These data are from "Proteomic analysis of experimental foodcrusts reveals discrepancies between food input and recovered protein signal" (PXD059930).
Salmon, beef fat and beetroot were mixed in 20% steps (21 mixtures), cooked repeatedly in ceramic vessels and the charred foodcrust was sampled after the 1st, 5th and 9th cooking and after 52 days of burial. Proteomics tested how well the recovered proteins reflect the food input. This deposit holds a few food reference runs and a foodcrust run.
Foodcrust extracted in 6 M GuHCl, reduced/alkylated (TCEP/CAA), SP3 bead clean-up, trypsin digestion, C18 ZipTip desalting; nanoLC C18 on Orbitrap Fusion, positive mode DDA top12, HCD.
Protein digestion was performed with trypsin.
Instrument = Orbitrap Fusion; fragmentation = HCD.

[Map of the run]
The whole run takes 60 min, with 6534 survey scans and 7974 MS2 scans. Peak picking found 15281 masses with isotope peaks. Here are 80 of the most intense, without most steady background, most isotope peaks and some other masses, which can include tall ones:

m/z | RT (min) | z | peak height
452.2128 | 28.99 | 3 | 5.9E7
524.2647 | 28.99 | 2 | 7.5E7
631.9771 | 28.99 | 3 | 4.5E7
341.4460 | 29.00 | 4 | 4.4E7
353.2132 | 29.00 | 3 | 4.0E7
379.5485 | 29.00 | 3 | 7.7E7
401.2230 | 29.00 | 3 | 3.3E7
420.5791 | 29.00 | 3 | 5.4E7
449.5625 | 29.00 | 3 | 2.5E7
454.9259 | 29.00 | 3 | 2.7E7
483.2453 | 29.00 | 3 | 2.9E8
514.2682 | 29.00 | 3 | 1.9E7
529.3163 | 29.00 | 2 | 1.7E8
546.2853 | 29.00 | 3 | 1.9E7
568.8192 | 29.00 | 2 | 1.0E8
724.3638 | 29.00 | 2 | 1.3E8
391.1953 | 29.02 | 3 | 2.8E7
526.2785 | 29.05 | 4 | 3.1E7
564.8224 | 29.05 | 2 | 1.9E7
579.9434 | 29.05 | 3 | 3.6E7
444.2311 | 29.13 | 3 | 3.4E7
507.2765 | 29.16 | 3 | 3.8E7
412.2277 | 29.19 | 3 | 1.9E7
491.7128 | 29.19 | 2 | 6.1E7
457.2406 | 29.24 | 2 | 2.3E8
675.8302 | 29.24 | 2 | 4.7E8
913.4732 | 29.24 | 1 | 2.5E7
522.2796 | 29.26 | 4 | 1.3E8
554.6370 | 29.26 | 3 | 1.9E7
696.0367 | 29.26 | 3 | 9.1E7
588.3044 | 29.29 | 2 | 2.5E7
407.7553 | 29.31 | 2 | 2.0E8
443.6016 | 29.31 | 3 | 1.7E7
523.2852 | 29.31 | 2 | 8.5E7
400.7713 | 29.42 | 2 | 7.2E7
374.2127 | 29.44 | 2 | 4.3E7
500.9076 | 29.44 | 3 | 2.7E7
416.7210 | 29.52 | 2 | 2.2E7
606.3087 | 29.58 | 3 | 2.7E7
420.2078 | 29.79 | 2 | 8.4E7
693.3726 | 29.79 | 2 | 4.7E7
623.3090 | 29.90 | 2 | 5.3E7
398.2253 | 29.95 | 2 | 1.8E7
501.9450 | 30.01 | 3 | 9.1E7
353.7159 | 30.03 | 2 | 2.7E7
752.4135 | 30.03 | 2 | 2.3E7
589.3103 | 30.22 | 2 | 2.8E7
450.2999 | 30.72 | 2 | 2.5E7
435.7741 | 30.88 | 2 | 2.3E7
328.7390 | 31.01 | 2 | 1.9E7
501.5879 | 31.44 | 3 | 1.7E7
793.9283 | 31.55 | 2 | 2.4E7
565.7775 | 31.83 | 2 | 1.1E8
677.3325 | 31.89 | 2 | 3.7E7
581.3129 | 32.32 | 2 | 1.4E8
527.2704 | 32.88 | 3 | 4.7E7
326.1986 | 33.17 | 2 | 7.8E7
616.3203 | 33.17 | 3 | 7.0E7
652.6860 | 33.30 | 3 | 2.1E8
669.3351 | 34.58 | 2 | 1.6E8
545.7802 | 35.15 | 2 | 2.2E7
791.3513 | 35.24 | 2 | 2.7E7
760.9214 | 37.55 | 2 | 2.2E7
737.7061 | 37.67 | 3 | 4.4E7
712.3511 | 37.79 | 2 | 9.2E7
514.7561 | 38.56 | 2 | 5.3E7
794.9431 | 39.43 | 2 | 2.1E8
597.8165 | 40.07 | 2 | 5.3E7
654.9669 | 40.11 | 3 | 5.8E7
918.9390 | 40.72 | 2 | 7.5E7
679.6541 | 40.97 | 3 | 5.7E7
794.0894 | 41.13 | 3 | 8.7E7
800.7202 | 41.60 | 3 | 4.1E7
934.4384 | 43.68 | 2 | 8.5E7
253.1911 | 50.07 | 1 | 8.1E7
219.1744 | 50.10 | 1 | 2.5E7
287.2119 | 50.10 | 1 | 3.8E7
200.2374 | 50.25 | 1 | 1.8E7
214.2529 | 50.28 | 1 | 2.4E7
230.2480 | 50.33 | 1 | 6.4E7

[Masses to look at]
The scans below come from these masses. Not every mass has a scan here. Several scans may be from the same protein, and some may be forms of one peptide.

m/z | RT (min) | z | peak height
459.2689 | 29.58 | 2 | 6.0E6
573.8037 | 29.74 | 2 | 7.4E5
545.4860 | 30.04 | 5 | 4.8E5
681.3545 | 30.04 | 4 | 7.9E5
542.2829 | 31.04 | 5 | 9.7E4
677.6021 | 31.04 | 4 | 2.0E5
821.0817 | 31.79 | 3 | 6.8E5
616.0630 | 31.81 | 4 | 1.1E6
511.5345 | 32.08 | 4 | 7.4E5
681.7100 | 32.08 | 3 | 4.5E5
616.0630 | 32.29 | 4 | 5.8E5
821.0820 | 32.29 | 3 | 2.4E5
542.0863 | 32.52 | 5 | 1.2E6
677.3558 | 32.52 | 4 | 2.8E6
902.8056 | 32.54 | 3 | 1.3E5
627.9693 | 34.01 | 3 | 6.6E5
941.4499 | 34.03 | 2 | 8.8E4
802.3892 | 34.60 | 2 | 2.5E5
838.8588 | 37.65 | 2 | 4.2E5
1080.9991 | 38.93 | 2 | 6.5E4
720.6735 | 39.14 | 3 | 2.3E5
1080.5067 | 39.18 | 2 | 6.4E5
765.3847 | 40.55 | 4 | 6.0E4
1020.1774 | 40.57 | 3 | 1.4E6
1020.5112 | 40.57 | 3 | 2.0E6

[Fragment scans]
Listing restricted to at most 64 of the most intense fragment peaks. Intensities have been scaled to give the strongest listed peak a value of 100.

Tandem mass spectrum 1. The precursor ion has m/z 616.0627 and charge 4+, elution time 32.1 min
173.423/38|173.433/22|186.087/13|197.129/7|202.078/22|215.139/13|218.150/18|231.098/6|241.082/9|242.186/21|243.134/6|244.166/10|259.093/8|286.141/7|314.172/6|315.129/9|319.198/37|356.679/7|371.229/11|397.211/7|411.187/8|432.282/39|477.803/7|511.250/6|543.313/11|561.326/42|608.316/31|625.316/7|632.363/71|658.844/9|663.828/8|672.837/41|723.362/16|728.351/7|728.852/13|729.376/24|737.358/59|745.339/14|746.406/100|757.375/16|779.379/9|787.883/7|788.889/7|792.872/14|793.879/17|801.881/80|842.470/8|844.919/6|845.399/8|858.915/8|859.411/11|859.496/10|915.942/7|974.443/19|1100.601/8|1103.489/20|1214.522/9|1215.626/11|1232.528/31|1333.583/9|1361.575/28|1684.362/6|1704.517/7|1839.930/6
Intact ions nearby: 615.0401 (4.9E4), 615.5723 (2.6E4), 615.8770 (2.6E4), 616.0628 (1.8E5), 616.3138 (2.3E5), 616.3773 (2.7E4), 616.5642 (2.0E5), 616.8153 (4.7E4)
ID: LKETTERLEDEEEINAELTAK 0.99
Identified fragments:
218.150 → y2
319.198 → y3
432.282 → y4
561.326 → y5
632.363 → y6
746.406 → y7
859.496 → y8
242.186 → b2
371.229 → b3
1100.601 → b9
1215.626 → b10
608.316 → b10^2
672.837 → b11^2
737.358 → b12^2
801.881 → b13^2
543.313 → y5-18
729.376 → y7-17
842.470 → y8-17
793.879 → y14-17^2
663.828 → b11-18^2
728.351 → b12-18^2
728.852 → b12-17^2
792.872 → b13-18^2
186.087 → internal NA
197.129 → internal LT-18
215.139 → internal LT
231.098 → internal ET
241.082 → internal EE-18
243.134 → internal LE
259.093 → internal EE
314.172 → internal AEL
315.129 → internal NAE

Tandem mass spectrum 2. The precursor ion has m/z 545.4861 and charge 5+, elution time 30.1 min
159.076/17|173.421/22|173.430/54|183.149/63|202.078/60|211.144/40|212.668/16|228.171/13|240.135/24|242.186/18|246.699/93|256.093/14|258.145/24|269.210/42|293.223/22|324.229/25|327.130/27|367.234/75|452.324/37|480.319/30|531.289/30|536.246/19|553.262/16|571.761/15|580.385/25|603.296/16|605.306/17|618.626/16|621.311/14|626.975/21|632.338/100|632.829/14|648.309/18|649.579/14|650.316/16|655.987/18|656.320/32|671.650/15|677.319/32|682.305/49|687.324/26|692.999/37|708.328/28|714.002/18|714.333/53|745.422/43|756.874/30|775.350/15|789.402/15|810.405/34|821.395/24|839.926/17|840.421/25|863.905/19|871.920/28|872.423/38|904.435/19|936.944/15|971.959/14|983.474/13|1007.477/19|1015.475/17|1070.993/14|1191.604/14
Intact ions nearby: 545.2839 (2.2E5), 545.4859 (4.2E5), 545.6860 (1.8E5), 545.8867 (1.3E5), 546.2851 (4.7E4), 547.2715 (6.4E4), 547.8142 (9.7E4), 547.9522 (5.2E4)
ID: IKPLLQSAETEKELANM[Oxidation]KENYEK picked at isotope +1 0.99
Identified fragments:
553.262 → y4
682.305 → y5
810.405 → y6
536.246 → y8^2
571.761 → y9^2
756.874 → y12^2
821.395 → y13^2
871.920 → y14^2
971.959 → y16^2
648.309 → y16^3
1015.475 → y17^2
677.319 → y17^3
242.186 → b2
452.324 → b4
258.145 → y2-18
1007.477 → y8-64
1191.604 → y10-64
839.926 → y14-64^2
983.474 → y17-64^2
1070.993 → y18-17^2
324.229 → internal PLL
840.421 → y14-64^2 M+1
872.423 → y14^2 M+1

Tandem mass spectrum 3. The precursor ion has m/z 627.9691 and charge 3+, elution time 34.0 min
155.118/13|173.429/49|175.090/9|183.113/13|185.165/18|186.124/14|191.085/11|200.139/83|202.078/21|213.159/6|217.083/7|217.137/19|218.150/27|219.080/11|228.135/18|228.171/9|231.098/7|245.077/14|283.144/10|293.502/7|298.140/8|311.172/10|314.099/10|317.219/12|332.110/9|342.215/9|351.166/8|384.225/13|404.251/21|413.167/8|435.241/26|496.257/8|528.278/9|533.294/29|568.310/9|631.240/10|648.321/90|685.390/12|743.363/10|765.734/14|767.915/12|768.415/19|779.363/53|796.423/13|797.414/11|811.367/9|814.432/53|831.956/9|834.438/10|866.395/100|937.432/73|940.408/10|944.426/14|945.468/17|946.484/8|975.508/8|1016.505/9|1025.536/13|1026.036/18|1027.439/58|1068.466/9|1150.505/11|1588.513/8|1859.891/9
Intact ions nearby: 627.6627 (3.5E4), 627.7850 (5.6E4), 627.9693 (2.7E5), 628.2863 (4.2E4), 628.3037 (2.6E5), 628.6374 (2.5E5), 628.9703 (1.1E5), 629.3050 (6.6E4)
ID: VKNLTEEMASMDESVAK 0.99
Identified fragments:
218.150 → y2
317.219 → y3
404.251 → y4
533.294 → y5
648.321 → y6
779.363 → y7
866.395 → y8
937.432 → y9
1068.466 → y10
228.171 → b2
342.215 → b3
685.390 → b6
814.432 → b7
945.468 → b8
1016.505 → b9
200.139 → y2-18
796.423 → b7-18
191.085 → internal SM-28
217.083 → internal ES
219.080 → internal SM
228.135 → internal NL
231.098 → internal TE
245.077 → internal DE
314.099 → internal DES-18
332.110 → internal DES

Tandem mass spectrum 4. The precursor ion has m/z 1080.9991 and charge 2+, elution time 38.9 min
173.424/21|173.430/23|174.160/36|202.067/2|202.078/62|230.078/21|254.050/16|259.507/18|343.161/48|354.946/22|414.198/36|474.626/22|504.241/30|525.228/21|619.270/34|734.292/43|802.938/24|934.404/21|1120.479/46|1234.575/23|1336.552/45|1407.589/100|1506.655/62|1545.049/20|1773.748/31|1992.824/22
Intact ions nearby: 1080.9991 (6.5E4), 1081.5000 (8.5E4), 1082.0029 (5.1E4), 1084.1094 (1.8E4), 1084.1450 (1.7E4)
ID: NDLALQVASEGESLN[Deamidated]DAEER 0.99
Identified fragments:
504.241 → y4
619.270 → y5
734.292 → y6
934.404 → y8
1120.479 → y10
1336.552 → y12
1407.589 → y13
1506.655 → y14
230.078 → b2
343.161 → b3
414.198 → b4

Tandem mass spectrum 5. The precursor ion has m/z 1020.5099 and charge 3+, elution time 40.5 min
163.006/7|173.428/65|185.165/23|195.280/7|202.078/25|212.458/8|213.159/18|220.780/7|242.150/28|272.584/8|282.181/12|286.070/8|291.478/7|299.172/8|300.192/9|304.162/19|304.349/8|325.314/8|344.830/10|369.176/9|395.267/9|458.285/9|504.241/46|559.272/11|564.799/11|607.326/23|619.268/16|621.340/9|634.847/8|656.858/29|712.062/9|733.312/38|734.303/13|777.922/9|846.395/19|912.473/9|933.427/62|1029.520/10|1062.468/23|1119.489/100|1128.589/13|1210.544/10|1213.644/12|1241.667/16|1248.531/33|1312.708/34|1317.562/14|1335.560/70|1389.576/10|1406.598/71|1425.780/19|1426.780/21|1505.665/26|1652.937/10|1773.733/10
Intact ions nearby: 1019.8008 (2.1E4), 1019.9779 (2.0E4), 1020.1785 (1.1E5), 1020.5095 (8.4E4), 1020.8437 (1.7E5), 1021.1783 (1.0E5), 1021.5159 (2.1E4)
ID: LVSLTQEKNDLALQVASEGESLNDAEER picked at isotope +1 0.95
Identified fragments:
304.162 → y2
504.241 → y4
619.268 → y5
733.312 → y6
846.395 → y7
933.427 → y8
1062.468 → y9
1119.489 → y10
1248.531 → y11
1335.560 → y12
1406.598 → y13
1505.665 → y14
213.159 → b2
300.192 → b3
1128.589 → b10
564.799 → b10^2
1241.667 → b11
621.340 → b11^2
1312.708 → b12
656.858 → b12^2
1317.562 → y12-18
1389.576 → y13-17
282.181 → b3-18
395.267 → b4-18
185.165 → a2
242.150 → internal LQ
299.172 → internal QVA

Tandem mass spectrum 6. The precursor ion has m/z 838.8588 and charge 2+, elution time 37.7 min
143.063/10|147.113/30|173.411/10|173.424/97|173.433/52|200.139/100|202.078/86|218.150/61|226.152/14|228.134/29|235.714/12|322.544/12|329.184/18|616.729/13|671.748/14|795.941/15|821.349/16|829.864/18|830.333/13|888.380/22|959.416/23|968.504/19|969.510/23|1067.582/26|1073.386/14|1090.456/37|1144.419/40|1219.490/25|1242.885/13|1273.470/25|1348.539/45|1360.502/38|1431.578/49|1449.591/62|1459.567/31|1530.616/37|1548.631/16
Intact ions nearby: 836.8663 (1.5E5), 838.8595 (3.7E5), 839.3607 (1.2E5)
ID: NLTEEMASMDESVAK + a sodium ion in place of a proton (+21.982 Da) (site open) 0.90
Identified fragments:
147.113 → y1
218.150 → y2
888.380 → y8
959.416 → y9
1090.456 → y10
1219.490 → y11
1348.539 → y12
1449.591 → y13
228.134 → b2
329.184 → b3
1144.419 → b10
1273.470 → b11
1360.502 → b12
1459.567 → b13
1530.616 → b14
1431.578 → y13-18
200.139 → a2
829.864 → p-18^2

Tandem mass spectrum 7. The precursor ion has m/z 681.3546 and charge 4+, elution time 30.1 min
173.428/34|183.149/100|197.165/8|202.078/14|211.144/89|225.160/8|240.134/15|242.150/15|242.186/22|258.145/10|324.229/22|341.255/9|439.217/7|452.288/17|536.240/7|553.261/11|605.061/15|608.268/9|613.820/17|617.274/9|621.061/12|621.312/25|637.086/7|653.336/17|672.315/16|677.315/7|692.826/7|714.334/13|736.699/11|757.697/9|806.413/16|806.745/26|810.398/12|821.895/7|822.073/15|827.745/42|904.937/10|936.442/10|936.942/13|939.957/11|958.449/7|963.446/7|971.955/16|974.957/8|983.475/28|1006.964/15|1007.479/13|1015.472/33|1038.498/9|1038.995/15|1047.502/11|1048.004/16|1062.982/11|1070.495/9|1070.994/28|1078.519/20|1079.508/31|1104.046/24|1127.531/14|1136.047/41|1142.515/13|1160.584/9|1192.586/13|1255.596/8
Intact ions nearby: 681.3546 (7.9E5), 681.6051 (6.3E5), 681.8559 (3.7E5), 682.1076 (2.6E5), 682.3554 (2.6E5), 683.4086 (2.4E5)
ID: IKPLLQSAETEKELANM[Oxidation]KENYEK 0.99
Identified fragments:
439.217 → y3
553.261 → y4
810.398 → y6
536.240 → y8^2
1142.515 → y9
1255.596 → y10
692.826 → y11^2
936.442 → y15^2
971.955 → y16^2
1015.472 → y17^2
677.315 → y17^3
1079.508 → y18^2
1136.047 → y19^2
757.697 → y19^3
1192.586 → y20^2
827.745 → y21^3
621.061 → y21^4
242.186 → b2
258.145 → y2-18
1007.479 → y8-64
1078.519 → y9-64
939.957 → y16-64^2
963.446 → y16-17^2
983.475 → y17-64^2
1006.964 → y17-17^2
1047.502 → y18-64^2
1070.495 → y18-18^2
1070.994 → y18-17^2
1104.046 → y19-64^2
1127.531 → y19-17^2
1160.584 → y20-64^2
225.160 → b2-17
324.229 → internal PLL
452.288 → internal PLLQ
621.312 → y21^4 M+1
936.942 → y15^2 M+1
1048.004 → y18-64^2 M+1

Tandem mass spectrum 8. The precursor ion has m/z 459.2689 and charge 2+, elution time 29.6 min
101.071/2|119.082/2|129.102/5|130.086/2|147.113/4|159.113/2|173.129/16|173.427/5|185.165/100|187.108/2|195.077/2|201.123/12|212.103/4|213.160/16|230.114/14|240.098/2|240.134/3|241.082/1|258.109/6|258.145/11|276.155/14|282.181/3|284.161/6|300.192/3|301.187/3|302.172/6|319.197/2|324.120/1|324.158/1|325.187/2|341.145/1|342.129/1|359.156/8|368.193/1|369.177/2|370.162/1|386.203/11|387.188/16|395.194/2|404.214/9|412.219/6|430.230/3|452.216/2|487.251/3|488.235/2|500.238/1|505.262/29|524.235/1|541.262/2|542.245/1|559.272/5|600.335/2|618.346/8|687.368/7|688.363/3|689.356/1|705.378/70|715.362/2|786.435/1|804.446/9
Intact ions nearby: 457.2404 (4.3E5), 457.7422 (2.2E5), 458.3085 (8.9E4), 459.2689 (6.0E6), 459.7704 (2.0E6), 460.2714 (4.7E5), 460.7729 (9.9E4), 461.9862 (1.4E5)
ID: LVSLTQEK 0.99
Identified fragments:
147.113 → y1
276.155 → y2
404.214 → y3
505.262 → y4
618.346 → y5
705.378 → y6
804.446 → y7
213.160 → b2
300.192 → b3
129.102 → y1-18
130.086 → y1-17
258.145 → y2-18
386.203 → y3-18
387.188 → y3-17
487.251 → y4-18
488.235 → y4-17
600.335 → y5-18
687.368 → y6-18
786.435 → y7-18
282.181 → b3-18
185.165 → a2
159.113 → internal VS-28
173.129 → internal SL-28
187.108 → internal VS
201.123 → internal SL
212.103 → internal TQ-18
230.114 → internal TQ
240.098 → internal QE-18
258.109 → internal QE
284.161 → internal SLT-18
302.172 → internal SLT
341.145 → internal TQE-18
359.156 → internal TQE
430.230 → internal SLTQ
101.071 → immonium Q

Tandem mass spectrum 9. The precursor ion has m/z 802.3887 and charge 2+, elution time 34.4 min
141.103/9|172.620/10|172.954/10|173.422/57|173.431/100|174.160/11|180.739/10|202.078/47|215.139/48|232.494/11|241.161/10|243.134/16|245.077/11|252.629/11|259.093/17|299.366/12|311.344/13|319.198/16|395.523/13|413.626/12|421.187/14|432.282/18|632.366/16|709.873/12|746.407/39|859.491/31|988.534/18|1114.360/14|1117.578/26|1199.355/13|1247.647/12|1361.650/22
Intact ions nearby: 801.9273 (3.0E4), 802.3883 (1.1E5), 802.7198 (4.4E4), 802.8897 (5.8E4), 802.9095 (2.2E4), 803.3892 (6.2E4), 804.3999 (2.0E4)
ID: LEDEEELNAELTAK 0.50; alternatively LEDEEEINAELTAK 0.50
Leucine and isoleucine cannot be told apart here.
Identified fragments for the first candidate:
319.198 → y3
432.282 → y4
632.366 → y6
746.407 → y7
859.491 → y8
988.534 → y9
1117.578 → y10
1361.650 → y12
243.134 → b2
215.139 → a2

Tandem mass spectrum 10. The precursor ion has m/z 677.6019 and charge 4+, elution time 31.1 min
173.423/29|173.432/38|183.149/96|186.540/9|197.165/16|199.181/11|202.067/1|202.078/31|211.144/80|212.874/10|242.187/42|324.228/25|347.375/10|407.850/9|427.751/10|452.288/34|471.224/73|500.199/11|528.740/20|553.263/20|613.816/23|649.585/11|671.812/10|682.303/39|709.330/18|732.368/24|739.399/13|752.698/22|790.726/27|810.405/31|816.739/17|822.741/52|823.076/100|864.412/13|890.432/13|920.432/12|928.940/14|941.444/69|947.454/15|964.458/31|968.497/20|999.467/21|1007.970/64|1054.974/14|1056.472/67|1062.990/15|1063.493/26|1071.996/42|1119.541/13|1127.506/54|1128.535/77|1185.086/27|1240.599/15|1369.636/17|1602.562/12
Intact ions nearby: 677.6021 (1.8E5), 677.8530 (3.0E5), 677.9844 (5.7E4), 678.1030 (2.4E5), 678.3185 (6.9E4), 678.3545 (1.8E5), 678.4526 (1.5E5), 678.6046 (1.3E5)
Compared with scan 7, this peptide measures about 15.01 Da lighter. The peaks in common include that scan's b2, y4 and y6. Moved by the same mass, divided by the ion's charge: that scan's y8^2 to 528.740, y9 to 1127.506, y10 to 1240.599, y15^2 to 928.940, y16^2 to 964.458.
ID: IKPLLQSAETEKELAN[Deamidated]MKENYEK 0.99
Identified fragments:
553.263 → y4
682.303 → y5
810.405 → y6
941.444 → y7
471.224 → y7^2
1056.472 → y8
528.740 → y8^2
1127.506 → y9
1240.599 → y10
1369.636 → y11
864.412 → y14^2
928.940 → y15^2
964.458 → y16^2
1007.970 → y17^2
1071.996 → y18^2
1128.535 → y19^2
752.698 → y19^3
1185.086 → y20^2
822.741 → y21^3
242.187 → b2
920.432 → y15-17^2
999.467 → y17-17^2
1062.990 → y18-18^2
1063.493 → y18-17^2
1119.541 → y19-18^2
183.149 → internal PL-28
211.144 → internal PL
324.228 → internal PLL
452.288 → internal PLLQ
823.076 → y21^3 M+1

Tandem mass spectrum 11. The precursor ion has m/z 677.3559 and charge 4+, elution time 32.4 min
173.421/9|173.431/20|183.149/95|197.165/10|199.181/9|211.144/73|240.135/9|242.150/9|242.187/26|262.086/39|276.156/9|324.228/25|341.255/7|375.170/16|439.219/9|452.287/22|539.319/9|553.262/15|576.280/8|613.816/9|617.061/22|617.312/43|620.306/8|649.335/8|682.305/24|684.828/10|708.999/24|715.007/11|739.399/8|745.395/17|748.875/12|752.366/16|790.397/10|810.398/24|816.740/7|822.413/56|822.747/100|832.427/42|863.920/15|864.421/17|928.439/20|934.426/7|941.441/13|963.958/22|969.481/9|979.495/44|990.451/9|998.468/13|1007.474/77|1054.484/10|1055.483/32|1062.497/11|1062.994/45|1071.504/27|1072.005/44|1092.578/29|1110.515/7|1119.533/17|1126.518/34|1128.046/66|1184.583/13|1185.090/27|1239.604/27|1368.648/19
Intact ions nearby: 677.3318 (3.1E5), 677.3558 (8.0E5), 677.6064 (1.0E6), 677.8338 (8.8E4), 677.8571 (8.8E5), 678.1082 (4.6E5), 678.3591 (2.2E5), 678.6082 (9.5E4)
Compared with scan 10, this peptide measures about 0.98 Da lighter. Shared peaks include scan 10's b2, y4, y5, y6 and y7. Moved by the same mass, divided by the ion's charge: that scan's y8 to 1055.483, y9 to 1126.518, y10 to 1239.604, y11 to 1368.648, y14^2 to 863.920.
ID: IKPLLQSAETEKELANMKENYEK 0.99
Identified fragments:
276.156 → y2
439.219 → y3
553.262 → y4
682.305 → y5
810.398 → y6
941.441 → y7
1055.483 → y8
1126.518 → y9
1239.604 → y10
620.306 → y10^2
1368.648 → y11
684.828 → y11^2
748.875 → y12^2
863.920 → y14^2
576.280 → y14^3
928.439 → y15^2
963.958 → y16^2
1007.474 → y17^2
1071.504 → y18^2
1128.046 → y19^2
752.366 → y19^3
1184.583 → y20^2
822.413 → y21^3
617.061 → y21^4
242.187 → b2
998.468 → y17-18^2
1062.497 → y18-18^2
1062.994 → y18-17^2
1119.533 → y19-17^2
183.149 → internal PL-28
211.144 → internal PL
242.150 → internal LQ
324.228 → internal PLL
452.287 → internal PLLQ
539.319 → internal PLLQS
617.312 → y21^4 M+1
822.747 → y21^3 M+1
864.421 → y14^2 M+1
1072.005 → y18^2 M+1
1185.090 → y20^2 M+1
Looks chimeric with: NM[Oxidation]LFSGTNVAAGR (2+), giving b2 262.086, b3 375.170, y8 745.395, y9 832.427, y10 979.495, y11 1092.578

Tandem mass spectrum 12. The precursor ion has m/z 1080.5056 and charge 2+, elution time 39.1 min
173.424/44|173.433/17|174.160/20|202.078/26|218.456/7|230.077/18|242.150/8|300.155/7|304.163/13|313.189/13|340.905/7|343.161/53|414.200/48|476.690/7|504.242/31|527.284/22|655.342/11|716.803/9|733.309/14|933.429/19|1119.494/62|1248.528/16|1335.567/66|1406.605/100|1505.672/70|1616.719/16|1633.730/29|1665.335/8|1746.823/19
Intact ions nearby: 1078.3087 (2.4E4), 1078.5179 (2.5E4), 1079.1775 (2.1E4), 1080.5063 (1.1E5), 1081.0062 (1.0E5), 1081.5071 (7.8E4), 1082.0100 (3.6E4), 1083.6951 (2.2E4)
Against scan 4, this peptide measures about 0.99 Da lighter. Shared peaks include scan 4's b2, b3, b4 and y4. Moved by the same mass: scan 4's y6 to 733.309, y8 to 933.429, y10 to 1119.494, y12 to 1335.567, y13 to 1406.605.
ID: NDLALQVASEGESLNDAEER 0.99
Identified fragments:
304.163 → y2
504.242 → y4
733.309 → y6
933.429 → y8
1119.494 → y10
1248.528 → y11
1335.567 → y12
1406.605 → y13
1505.672 → y14
1633.730 → y15
1746.823 → y16
230.077 → b2
343.161 → b3
414.200 → b4
527.284 → b5
655.342 → b6
1616.719 → y15-17
242.150 → internal LQ
300.155 → internal DLA
313.189 → internal ALQ

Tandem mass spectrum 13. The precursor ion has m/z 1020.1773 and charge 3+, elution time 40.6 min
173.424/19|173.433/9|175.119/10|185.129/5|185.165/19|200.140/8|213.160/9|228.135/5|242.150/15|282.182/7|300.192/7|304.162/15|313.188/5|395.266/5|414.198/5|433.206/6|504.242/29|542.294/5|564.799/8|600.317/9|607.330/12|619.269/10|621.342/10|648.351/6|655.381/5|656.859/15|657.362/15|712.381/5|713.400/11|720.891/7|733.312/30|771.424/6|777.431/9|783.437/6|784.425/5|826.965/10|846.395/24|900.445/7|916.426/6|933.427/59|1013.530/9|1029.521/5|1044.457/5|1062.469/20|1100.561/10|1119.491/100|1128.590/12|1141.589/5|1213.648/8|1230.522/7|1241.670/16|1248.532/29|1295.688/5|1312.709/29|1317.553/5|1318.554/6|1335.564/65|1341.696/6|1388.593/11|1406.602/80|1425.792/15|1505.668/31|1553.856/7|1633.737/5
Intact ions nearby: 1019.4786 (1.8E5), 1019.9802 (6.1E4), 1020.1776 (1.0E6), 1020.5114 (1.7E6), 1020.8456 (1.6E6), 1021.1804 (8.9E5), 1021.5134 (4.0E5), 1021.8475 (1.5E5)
Against scan 12, the neutral mass is about 898.51 Da heavier. Recurring here: scan 12's y6, y8, y10, y11, y12, y13, y14 and y15. Shifted by that mass: that scan's b2 to 1128.590 (b10 here), b3 to 1241.670 (b11 here), b4 to 1312.709 (b12 here), b5 to 1425.792 (b13 here), b6 to 1553.856 (b14 here).
ID: LVSLTQEKNDLALQVASEGESLNDAEER 0.99
Identified fragments:
175.119 → y1
304.162 → y2
433.206 → y3
504.242 → y4
619.269 → y5
733.312 → y6
846.395 → y7
933.427 → y8
1062.469 → y9
1119.491 → y10
1248.532 → y11
1335.564 → y12
1406.602 → y13
1505.668 → y14
1633.737 → y15
213.160 → b2
300.192 → b3
771.424 → b7
1128.590 → b10
564.799 → b10^2
1241.670 → b11
621.342 → b11^2
1312.709 → b12
656.859 → b12^2
1425.792 → b13
713.400 → b13^2
1553.856 → b14
777.431 → b14^2
826.965 → b15^2
1044.457 → y9-18
1230.522 → y11-18
1317.553 → y12-18
1388.593 → y13-18
282.182 → b3-18
395.266 → b4-18
1295.688 → b12-17
648.351 → b12-17^2
185.165 → a2
185.129 → internal LA
200.140 → internal QV-28
228.135 → internal QV
242.150 → internal LQ
313.188 → internal ALQ
414.198 → internal NDLA
657.362 → b12^2 M+1
1318.554 → y12-18 M+1

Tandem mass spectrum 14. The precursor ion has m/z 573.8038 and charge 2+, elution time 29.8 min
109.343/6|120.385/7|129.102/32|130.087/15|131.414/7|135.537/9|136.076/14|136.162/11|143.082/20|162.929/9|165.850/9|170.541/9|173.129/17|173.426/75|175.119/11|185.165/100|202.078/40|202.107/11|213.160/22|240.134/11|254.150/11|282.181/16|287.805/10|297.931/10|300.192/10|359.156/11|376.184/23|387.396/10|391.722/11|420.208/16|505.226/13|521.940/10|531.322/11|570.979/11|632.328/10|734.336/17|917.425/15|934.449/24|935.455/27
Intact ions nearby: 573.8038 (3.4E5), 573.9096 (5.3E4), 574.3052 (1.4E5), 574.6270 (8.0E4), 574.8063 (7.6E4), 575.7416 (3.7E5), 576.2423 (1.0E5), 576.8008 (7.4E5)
Compared with scan 8, the neutral mass is about 229.07 Da heavier. Recurring here: scan 8's b2 and b3. Shifted by that mass: scan 8's y1 to 376.184 (y3 here), y2 to 505.226 (y4 here), y4 to 734.336 (y6 here), y6 to 934.449 (y8 here).
ID: LVSLTQEKND 0.99
Identified fragments:
376.184 → y3
505.226 → y4
734.336 → y6
934.449 → y8
213.160 → b2
300.192 → b3
359.156 → y3-17
917.425 → y8-17
282.181 → b3-18
185.165 → a2
935.455 → y8 M+1

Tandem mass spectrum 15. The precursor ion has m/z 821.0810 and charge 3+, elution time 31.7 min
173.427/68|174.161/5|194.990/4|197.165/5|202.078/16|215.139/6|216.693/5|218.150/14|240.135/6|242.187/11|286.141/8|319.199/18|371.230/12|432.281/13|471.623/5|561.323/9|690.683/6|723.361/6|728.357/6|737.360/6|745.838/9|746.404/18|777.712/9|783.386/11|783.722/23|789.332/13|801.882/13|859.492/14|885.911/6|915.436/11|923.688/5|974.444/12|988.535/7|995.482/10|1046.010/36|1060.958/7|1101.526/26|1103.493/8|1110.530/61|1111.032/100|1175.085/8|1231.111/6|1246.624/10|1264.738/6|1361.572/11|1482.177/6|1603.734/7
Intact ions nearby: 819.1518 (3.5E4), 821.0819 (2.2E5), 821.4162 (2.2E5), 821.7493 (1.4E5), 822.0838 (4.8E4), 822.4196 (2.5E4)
The same neutral mass as scan 1, at another charge and at about the same time. The peaks in common include scan 1's b12^2, b13^2, y2, y3, y4, y5, y7 and y8.
ID: LKETTERLEDEEEINAELTAK 0.99
Identified fragments:
218.150 → y2
319.199 → y3
432.281 → y4
561.323 → y5
746.404 → y7
859.492 → y8
988.535 → y9
1246.624 → y11
745.838 → y13^2
995.482 → y17^2
1046.010 → y18^2
1110.530 → y19^2
783.386 → y20^3
242.187 → b2
371.230 → b3
737.360 → b12^2
801.882 → b13^2
915.436 → b15^2
1101.526 → y19-18^2
728.357 → b12-18^2
215.139 → internal LT
783.722 → y20^3 M+1
1111.032 → y19^2 M+1

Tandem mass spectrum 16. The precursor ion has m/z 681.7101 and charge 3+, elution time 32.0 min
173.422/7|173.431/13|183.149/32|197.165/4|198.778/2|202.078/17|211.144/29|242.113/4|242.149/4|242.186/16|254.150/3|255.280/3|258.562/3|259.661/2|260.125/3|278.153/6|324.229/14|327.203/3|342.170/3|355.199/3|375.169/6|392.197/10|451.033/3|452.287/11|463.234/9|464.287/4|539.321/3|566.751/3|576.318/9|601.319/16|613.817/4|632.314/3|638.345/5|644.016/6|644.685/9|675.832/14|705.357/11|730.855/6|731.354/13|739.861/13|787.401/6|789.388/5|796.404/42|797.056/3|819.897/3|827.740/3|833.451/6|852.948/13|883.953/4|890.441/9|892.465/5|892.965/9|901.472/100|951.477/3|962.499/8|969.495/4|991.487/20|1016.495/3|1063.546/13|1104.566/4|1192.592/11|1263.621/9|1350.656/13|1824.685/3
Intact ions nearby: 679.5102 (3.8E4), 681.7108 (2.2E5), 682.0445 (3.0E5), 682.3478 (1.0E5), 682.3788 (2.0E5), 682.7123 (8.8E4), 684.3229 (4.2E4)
Against scan 11, the neutral mass is about 663.29 Da lighter. Recurring here: scan 11's b2. Shifted by that mass: scan 11's y7 to 278.153 (y2 here), y8 to 392.197 (y3 here), y9 to 463.234 (y4 here), y10 to 576.318 (y5 here), y11 to 705.357 (y6 here).
ID: IKPLLQSAETEKELANMK 0.99
Identified fragments:
278.153 → y2
392.197 → y3
463.234 → y4
576.318 → y5
705.357 → y6
833.451 → y7
962.499 → y8
1063.546 → y9
1192.592 → y10
1263.621 → y11
632.314 → y11^2
1350.656 → y12
675.832 → y12^2
739.861 → y13^2
796.404 → y14^2
852.948 → y15^2
901.472 → y16^2
601.319 → y16^3
644.016 → y17^3
242.186 → b2
375.169 → y3-17
730.855 → y13-18^2
731.354 → y13-17^2
787.401 → y14-18^2
892.465 → y16-18^2
892.965 → y16-17^2
183.149 → internal PL-28
211.144 → internal PL
242.149 → internal LQ
324.229 → internal PLL
452.287 → internal PLLQ
539.321 → internal PLLQS

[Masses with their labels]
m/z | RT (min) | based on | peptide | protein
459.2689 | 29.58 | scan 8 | LVSLTQEK | Myosin heavy chain, fast skeletal muscle (A0ABM3CJA1)
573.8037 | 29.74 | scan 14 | LVSLTQEKND | Myosin heavy chain, fast skeletal muscle (A0ABM3CJA1)
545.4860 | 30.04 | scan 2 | IKPLLQSAETEKELANM[Oxidation]KENYEK picked at isotope +1 | Myosin heavy chain, fast skeletal muscle (A0ABM3CJA1)
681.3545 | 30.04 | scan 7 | IKPLLQSAETEKELANM[Oxidation]KENYEK | Myosin heavy chain, fast skeletal muscle (A0ABM3CJA1)
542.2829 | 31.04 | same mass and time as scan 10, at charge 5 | IKPLLQSAETEKELAN[Deamidated]MKENYEK | Myosin heavy chain, fast skeletal muscle (A0ABM3CJA1)
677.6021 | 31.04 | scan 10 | IKPLLQSAETEKELAN[Deamidated]MKENYEK | Myosin heavy chain, fast skeletal muscle (A0ABM3CJA1)
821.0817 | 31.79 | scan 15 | LKETTERLEDEEEINAELTAK | Myosin heavy chain, fast skeletal muscle (A0ABM3CJA1)
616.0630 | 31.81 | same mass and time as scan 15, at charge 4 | LKETTERLEDEEEINAELTAK | Myosin heavy chain, fast skeletal muscle (A0ABM3CJA1)
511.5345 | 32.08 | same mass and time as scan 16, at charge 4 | IKPLLQSAETEKELANMK | Myosin heavy chain, fast skeletal muscle (A0ABM3CJA1)
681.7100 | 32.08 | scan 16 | IKPLLQSAETEKELANMK | Myosin heavy chain, fast skeletal muscle (A0ABM3CJA1)
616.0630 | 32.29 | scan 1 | LKETTERLEDEEEINAELTAK | Myosin heavy chain, fast skeletal muscle (A0ABM3CJA1)
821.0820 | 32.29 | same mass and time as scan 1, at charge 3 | LKETTERLEDEEEINAELTAK | Myosin heavy chain, fast skeletal muscle (A0ABM3CJA1)
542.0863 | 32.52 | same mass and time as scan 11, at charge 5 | IKPLLQSAETEKELANMKENYEK | Myosin heavy chain, fast skeletal muscle (A0ABM3CJA1)
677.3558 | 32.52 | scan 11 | IKPLLQSAETEKELANMKENYEK | Myosin heavy chain, fast skeletal muscle (A0ABM3CJA1)
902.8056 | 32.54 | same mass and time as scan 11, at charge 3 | IKPLLQSAETEKELANMKENYEK | Myosin heavy chain, fast skeletal muscle (A0ABM3CJA1)
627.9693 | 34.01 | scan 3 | VKNLTEEMASMDESVAK | Myosin heavy chain, fast skeletal muscle (A0ABM3CJA1)
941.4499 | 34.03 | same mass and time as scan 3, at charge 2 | VKNLTEEMASMDESVAK | Myosin heavy chain, fast skeletal muscle (A0ABM3CJA1)
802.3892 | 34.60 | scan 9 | LEDEEELNAELTAK (I or L uncertain) | Myosin heavy chain, fast skeletal muscle (A0ABM3CJA1)
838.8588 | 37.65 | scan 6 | NLTEEMASMDESVAK with a sodium ion in place of a proton (+21.982 Da); the site is not settled | Myosin heavy chain, fast skeletal muscle (A0ABM3CJA1)
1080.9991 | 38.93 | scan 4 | NDLALQVASEGESLN[Deamidated]DAEER | Myosin heavy chain, fast skeletal muscle (A0ABM3CJA1)
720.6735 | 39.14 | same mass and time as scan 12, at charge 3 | NDLALQVASEGESLNDAEER | Myosin heavy chain, fast skeletal muscle (A0ABM3CJA1)
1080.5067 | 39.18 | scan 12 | NDLALQVASEGESLNDAEER | Myosin heavy chain, fast skeletal muscle (A0ABM3CJA1)
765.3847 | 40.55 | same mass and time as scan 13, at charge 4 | LVSLTQEKNDLALQVASEGESLNDAEER | Myosin heavy chain, fast skeletal muscle (A0ABM3CJA1)
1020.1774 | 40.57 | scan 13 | LVSLTQEKNDLALQVASEGESLNDAEER | Myosin heavy chain, fast skeletal muscle (A0ABM3CJA1)
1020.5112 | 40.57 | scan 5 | LVSLTQEKNDLALQVASEGESLNDAEER picked at isotope +1 | Myosin heavy chain, fast skeletal muscle (A0ABM3CJA1)

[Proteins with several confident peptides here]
- Scans 1, 2, 3, 4, 5, 6, 7, 8, 9, 10, 11, 12, 13, 14, 15 and 16: 10 peptides of Myosin heavy chain, fast skeletal muscle (LOC106591213, A0ABM3CJA1, Salmo salar). These scans cover residues 838-860, 879-906, 921-941 and 977-993 of its 1937 residues.